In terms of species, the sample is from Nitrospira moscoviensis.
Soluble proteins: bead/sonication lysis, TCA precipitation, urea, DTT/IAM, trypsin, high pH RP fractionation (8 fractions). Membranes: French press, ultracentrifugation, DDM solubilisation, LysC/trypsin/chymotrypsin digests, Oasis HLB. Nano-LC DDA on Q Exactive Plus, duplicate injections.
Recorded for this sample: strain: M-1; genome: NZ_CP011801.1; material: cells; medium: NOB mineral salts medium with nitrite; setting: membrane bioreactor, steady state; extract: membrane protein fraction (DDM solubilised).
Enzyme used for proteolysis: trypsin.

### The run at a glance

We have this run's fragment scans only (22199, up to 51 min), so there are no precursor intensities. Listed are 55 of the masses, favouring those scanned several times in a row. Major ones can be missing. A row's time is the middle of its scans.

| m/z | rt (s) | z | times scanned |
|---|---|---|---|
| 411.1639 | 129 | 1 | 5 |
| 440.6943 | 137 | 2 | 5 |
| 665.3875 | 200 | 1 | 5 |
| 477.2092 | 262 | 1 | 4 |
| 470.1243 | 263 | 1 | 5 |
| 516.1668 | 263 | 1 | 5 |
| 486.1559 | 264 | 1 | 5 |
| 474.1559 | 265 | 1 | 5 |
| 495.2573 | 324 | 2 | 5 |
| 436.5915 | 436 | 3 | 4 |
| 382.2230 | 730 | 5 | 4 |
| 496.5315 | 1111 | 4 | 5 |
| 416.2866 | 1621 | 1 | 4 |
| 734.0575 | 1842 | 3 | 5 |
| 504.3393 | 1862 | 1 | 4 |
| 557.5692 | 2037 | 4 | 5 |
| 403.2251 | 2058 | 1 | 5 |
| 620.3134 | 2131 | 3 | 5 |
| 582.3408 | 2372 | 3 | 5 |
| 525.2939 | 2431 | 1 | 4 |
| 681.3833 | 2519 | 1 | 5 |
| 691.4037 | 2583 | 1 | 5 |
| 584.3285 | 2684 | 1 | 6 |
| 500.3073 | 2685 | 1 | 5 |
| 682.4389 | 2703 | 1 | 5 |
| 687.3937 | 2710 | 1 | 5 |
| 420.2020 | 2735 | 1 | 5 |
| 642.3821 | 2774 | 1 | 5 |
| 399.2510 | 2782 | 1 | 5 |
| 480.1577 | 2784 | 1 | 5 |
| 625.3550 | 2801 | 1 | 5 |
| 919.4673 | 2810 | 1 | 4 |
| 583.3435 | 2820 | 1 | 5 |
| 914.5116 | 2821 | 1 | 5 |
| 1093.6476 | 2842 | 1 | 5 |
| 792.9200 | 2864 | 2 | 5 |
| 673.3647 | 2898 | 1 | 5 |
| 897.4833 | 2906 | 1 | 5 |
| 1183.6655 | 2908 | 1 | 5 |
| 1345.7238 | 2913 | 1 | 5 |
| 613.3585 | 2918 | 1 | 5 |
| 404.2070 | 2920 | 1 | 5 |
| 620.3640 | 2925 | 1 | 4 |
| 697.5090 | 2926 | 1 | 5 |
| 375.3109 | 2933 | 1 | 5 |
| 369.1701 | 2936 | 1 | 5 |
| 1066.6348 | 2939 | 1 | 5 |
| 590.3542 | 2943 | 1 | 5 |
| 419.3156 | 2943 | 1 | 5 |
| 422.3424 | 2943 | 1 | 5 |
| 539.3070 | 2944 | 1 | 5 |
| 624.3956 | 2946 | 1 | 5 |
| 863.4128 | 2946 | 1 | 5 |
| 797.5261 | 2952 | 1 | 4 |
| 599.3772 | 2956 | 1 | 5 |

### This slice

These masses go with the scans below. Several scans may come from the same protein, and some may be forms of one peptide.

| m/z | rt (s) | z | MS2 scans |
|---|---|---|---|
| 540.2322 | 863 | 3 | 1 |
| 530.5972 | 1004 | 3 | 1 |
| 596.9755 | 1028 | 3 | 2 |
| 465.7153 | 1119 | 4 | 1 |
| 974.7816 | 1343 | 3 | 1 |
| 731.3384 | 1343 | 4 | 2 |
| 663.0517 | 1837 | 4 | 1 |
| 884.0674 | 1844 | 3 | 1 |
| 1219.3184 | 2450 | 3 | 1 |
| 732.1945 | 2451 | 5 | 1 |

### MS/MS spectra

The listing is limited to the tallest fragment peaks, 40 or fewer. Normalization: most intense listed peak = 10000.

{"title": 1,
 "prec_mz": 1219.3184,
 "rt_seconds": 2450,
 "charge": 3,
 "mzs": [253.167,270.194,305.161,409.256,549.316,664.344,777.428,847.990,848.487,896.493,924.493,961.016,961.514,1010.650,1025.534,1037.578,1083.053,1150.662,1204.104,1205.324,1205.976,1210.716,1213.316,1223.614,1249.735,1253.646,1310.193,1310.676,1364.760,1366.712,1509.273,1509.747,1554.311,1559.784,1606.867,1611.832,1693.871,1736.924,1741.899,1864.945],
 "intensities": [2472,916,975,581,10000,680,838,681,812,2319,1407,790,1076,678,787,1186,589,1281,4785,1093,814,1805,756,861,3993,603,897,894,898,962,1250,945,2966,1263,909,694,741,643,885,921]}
Interpretation: LRVGLTGLTVAEYFRDEENQDVLLFIDNIFR (0.90)
Fragment matches:
mz,ion
549.316,y4
664.344,y5 +D
777.428,y6 +I
924.493,y7 +F
1037.578,y8 +L
1150.662,y9 +L
1249.735,y10 +V
1364.760,y11 +D
1606.867,y13 +NQ
1864.945,y15 +EE
1223.614,y19++
1693.871,y29++
270.194,b2 +LR
1010.650,b10
1210.716,b12 +AE
896.493,b16++
961.016,b17++ +E
1025.534,b18++ +E
1204.104,b21++ +NQD
1253.646,b22++ +V
1310.193,b23++ +L
1366.712,b24++ +L
1554.311,b27++ +FID
305.161,y2-NH3
253.167,b2-NH3
409.256,b4-NH3
1213.316,precursor-H2O+++
961.514,b17++ iso1

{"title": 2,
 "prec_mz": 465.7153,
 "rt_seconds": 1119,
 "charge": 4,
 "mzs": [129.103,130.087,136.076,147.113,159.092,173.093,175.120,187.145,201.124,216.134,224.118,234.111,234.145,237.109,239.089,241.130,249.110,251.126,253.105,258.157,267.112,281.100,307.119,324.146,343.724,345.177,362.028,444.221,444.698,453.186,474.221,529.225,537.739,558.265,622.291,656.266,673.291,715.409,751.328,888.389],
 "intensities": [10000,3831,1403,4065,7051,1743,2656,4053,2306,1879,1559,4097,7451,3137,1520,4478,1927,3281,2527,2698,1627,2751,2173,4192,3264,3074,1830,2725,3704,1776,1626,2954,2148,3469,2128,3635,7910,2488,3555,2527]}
Interpretation: TREGNDLWHEMQESK (0.99)
Fragment matches:
mz,ion
147.113,y1 +K
234.145,y2 +S
622.291,y5 +MQE
751.328,y6 +E
888.389,y7 +H
444.698,y7++
537.739,y8++ +W
258.157,b2 +TR
444.221,b4 +EG
558.265,b5 +N
673.291,b6 +D
129.103,y1-H2O
130.087,y1-NH3
216.134,y2-H2O
345.177,y3-H2O
173.093,y3-H2O++
474.221,y4-NH3
529.225,y8-NH3++
241.130,b2-NH3
656.266,b6-NH3
267.112,internal HE
324.146,internal WH
453.186,internal WHE
159.092,imm. W

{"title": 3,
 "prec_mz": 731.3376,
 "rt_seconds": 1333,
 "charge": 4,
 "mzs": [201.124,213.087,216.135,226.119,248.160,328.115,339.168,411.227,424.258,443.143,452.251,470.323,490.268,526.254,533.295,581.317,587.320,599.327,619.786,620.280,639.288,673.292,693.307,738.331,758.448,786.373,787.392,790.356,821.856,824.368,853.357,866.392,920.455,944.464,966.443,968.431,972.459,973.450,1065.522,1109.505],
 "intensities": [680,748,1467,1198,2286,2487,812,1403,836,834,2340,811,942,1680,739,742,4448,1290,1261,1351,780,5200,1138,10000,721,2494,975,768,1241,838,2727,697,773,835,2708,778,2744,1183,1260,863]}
Interpretation: TREGNDLWHEM[Oxidation]QESKVIDPDDYTK (0.99)
Fragment matches:
mz,ion
248.160,y2 +TK
411.227,y3 +Y
526.254,y4 +D
738.331,y6 +PD
853.357,y7 +D
966.443,y8 +I
1065.522,y9 +V
673.292,b6
786.373,b7 +L
972.459,b8 +W
1109.505,b9 +H
619.786,b10++ +E
693.307,b11++ +M[Oxidation]
821.856,b13++ +QE
944.464,a8
213.087,internal DP
216.135,internal SK
328.115,internal DPD
443.143,internal DPDD

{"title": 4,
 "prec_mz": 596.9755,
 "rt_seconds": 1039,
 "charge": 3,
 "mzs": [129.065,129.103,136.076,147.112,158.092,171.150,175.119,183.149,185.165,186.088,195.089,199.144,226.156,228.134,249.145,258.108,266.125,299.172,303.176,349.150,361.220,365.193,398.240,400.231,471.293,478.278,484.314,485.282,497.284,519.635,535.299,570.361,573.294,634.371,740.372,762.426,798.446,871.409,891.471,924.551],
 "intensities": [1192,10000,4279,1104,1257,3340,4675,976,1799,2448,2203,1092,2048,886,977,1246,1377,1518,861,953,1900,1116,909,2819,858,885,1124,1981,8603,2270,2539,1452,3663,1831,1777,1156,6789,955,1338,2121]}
Interpretation: SKAALVYGQMNEPPGAR (0.99)
Fragment matches:
mz,ion
175.119,y1 +R
303.176,y3 +GA
400.231,y4 +P
497.284,y5 +P
249.145,y5++
740.372,y7 +NE
871.409,y8 +M
471.293,b5
570.361,b6 +V
158.092,y1-NH3
573.294,b11-H2O++
349.150,internal YGQ
136.076,imm. Y

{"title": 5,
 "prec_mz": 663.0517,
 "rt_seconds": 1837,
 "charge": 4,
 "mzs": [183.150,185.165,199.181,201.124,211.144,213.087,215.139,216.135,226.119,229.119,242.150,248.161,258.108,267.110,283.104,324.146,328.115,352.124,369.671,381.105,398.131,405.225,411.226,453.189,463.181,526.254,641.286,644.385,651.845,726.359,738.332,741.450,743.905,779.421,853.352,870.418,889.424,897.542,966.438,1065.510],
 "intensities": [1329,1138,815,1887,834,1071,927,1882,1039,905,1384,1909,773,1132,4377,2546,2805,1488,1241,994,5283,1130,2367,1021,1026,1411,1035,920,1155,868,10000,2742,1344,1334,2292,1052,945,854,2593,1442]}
Compared with scan 3, the neutral mass is about 273.14 Da lighter. Recurring here: scan 3's y2, y3, y4, y6, y7, y8 and y9.
Interpretation: EGNDLWHEMQESKVIDPDDYTK (0.90)
Fragment matches:
mz,ion
248.161,y2 +TK
411.226,y3 +Y
526.254,y4 +D
641.286,y5 +D
738.332,y6 +P
369.671,y6++
853.352,y7 +D
966.438,y8 +I
1065.510,y9 +V
283.104,b3-H2O
398.131,b4-H2O
201.124,internal DL-CO
213.087,internal DP
216.135,internal SK
229.119,internal DL
258.108,internal QE
267.110,internal HE
324.146,internal WH
328.115,internal DPD
453.189,internal WHE

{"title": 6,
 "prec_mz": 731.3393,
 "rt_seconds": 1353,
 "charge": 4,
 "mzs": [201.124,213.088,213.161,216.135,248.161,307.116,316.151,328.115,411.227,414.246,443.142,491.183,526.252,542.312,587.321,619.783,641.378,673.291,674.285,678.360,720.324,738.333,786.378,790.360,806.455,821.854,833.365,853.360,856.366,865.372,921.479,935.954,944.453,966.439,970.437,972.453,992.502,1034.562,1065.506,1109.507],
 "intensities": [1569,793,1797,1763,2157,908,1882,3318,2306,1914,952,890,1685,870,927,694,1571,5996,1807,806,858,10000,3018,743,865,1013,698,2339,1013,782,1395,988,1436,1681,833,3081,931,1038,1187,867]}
The same precursor as scan 3 and at about the same time. Recurring here: that scan's b13++, y2, y3, y4, y6, y7, y8 and y9.
Interpretation: TREGNDLWHEM[Oxidation]QESKVIDPDDYTK (0.99)
Fragment matches:
mz,ion
248.161,y2 +TK
411.227,y3 +Y
526.252,y4 +D
738.333,y6 +PD
853.360,y7 +D
966.439,y8 +I
1065.506,y9 +V
673.291,b6
786.378,b7 +L
972.453,b8 +W
1109.507,b9 +H
619.783,b10++ +E
821.854,b13++ +M[Oxidation]QE
865.372,b14++ +S
720.324,y6-H2O
856.366,b14-H2O++
970.437,b16-NH3++
213.088,internal DP
213.161,internal VI
216.135,internal SK
328.115,internal DPD
443.142,internal DPDD
Probable co-eluting peptide: SLDIIDKSGVPYR (2+), giving b2 201.124, b3 316.151, y6 678.360, y7 806.455, y8 921.479, y9 1034.562

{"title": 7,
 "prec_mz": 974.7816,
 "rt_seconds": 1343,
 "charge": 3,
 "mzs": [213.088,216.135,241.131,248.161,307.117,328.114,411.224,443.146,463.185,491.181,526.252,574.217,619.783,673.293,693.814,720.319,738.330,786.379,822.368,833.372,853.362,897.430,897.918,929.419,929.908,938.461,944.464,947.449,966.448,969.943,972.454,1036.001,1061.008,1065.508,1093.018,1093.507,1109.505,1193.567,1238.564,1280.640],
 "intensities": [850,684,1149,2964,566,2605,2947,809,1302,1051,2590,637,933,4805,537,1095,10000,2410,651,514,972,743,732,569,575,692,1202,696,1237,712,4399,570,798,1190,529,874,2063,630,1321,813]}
The same neutral mass as scan 3, in a different charge state and at about the same time. Recurring here: that scan's b10++, y2, y3, y4, y6, y7, y8 and y9.
Interpretation: TREGNDLWHEM[Oxidation]QESKVIDPDDYTK (0.99)
Fragment matches:
mz,ion
248.161,y2 +TK
411.224,y3 +Y
526.252,y4 +D
738.330,y6 +PD
853.362,y7 +D
966.448,y8 +I
1065.508,y9 +V
1280.640,y11 +SK
673.293,b6
786.379,b7 +L
972.454,b8 +W
1109.505,b9 +H
1238.564,b10 +E
619.783,b10++
929.419,b15++
1093.018,b18++ +VID
720.319,y6-H2O
241.131,b2-NH3
969.943,b16-H2O++
944.464,a8
213.088,internal DP
216.135,internal SK
328.114,internal DPD
491.181,internal PDDY

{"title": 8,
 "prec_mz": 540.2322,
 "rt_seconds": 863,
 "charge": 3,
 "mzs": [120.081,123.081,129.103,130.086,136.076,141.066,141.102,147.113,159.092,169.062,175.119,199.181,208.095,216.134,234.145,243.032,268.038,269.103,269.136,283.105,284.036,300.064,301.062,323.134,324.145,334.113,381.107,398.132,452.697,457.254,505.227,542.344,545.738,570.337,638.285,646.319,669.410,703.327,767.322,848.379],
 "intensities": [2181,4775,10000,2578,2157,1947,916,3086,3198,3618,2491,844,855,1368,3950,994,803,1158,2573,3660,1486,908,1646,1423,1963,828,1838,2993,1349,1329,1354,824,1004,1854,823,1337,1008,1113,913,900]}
Interpretation: EGNDLWHEM[Oxidation]QESK (0.99)
Fragment matches:
mz,ion
147.113,y1 +K
234.145,y2 +S
638.285,y5 +M[Oxidation]QE
767.322,y6 +E
452.697,y7++ +H
545.738,y8++ +W
129.103,y1-H2O
130.086,y1-NH3
216.134,y2-H2O
703.327,y6-CH4SO
169.062,b2-H2O
283.105,b3-H2O
398.132,b4-H2O
159.092,imm. W

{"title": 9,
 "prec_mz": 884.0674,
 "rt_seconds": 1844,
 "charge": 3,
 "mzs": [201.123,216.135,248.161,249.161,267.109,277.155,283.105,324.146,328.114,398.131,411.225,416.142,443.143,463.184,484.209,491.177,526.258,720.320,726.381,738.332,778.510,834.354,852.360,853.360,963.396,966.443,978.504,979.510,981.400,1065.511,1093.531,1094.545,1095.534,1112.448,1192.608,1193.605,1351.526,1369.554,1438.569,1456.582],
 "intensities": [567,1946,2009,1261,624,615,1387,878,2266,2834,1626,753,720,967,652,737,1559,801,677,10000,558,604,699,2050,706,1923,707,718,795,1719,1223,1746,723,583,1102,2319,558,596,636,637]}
Interpretation: EGNDLWHEMQESKVIDPDDYTK as its M+1 isotope (0.99)
Fragment matches:
mz,ion
248.161,y2 +TK
411.225,y3 +Y
738.332,y6 +PDD
853.360,y7 +D
966.443,y8 +I
1065.511,y9 +V
1193.605,y10 +K
416.142,b4
852.360,b7 +LWH
981.400,b8 +E
1112.448,b9 +M
1369.554,b11 +QE
1456.582,b12 +S
720.320,y6-H2O
283.105,b3-H2O
398.131,b4-H2O
834.354,b7-H2O
963.396,b8-H2O
1438.569,b12-H2O
216.135,internal SK
267.109,internal HE
324.146,internal WH
328.114,internal DPD
443.143,internal DPDD
491.177,internal PDDY

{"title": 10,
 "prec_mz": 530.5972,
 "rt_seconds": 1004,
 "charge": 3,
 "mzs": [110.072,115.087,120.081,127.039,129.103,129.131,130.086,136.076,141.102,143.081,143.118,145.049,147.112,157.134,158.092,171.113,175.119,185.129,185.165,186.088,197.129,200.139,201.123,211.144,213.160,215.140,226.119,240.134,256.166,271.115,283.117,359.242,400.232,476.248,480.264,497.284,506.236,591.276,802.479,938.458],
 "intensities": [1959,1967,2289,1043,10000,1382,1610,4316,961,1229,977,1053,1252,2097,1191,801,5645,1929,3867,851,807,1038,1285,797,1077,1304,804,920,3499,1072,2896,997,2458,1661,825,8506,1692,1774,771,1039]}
Compared with scan 4, the neutral mass is about 199.13 Da lighter. Shared peaks include scan 4's y1, y4 and y5.
Interpretation: AALVYGQM[Oxidation]NEPPGAR (0.90)
Fragment matches:
mz,ion
175.119,y1 +R
400.232,y4 +PGA
497.284,y5 +P
143.081,b2 +AA
256.166,b3 +L
158.092,y1-NH3
115.087,a2
226.119,internal PGA
136.076,imm. Y

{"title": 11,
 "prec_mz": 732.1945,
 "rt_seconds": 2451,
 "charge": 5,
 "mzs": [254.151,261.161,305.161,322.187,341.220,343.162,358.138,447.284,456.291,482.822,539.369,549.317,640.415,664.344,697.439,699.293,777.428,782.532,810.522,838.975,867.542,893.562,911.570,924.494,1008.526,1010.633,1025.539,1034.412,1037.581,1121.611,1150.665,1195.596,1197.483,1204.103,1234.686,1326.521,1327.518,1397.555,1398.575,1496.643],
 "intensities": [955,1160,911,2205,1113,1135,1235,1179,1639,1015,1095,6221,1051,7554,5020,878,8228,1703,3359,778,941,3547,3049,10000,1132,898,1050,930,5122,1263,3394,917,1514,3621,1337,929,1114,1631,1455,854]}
Interpretation: LRVGLTGLTVAEYFRDEENQDVLLFIDNIFR as its M+1 isotope (0.98)
Fragment matches:
mz,ion
322.187,y2 +FR
549.317,y4 +NI
664.344,y5 +D
777.428,y6 +I
924.494,y7 +F
1037.581,y8 +L
1150.665,y9 +L
539.369,b5
640.415,b6 +T
697.439,b7 +G
810.522,b8 +L
911.570,b9 +T
456.291,b9++
1010.633,b10 +V
838.975,b15++
1025.539,b18++ +DEE
1204.103,b21++ +NQD
305.161,y2-NH3
893.562,b9-H2O
447.284,b9-H2O++
1195.596,b21-NH3++
782.532,a8
261.161,internal LF
343.162,internal QDV
358.138,internal NQD

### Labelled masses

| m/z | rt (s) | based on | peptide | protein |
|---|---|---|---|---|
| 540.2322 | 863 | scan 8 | EGNDLWHEM[Oxidation]QESK | atpD |
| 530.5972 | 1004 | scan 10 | AALVYGQM[Oxidation]NEPPGAR | atpD |
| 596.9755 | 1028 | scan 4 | SKAALVYGQMNEPPGAR | atpD |
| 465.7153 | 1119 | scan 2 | TREGNDLWHEMQESK | atpD |
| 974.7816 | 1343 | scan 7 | TREGNDLWHEM[Oxidation]QESKVIDPDDYTK | atpD |
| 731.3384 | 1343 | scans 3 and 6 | TREGNDLWHEM[Oxidation]QESKVIDPDDYTK | atpD |
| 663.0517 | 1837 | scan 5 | EGNDLWHEMQESKVIDPDDYTK | atpD |
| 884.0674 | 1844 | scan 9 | EGNDLWHEMQESKVIDPDDYTK as its M+1 isotope | atpD |
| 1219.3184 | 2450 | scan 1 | LRVGLTGLTVAEYFRDEENQDVLLFIDNIFR | atpD |
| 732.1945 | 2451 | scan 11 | LRVGLTGLTVAEYFRDEENQDVLLFIDNIFR as its M+1 isotope | atpD |

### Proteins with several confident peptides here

- Scans 1, 2, 3, 4, 5, 6, 7, 8, 9, 10 and 11: 7 peptides of ATP synthase subunit beta (atpD, A0A0K2G7Z8). These scans cover residues 192-263 of its 480 residues.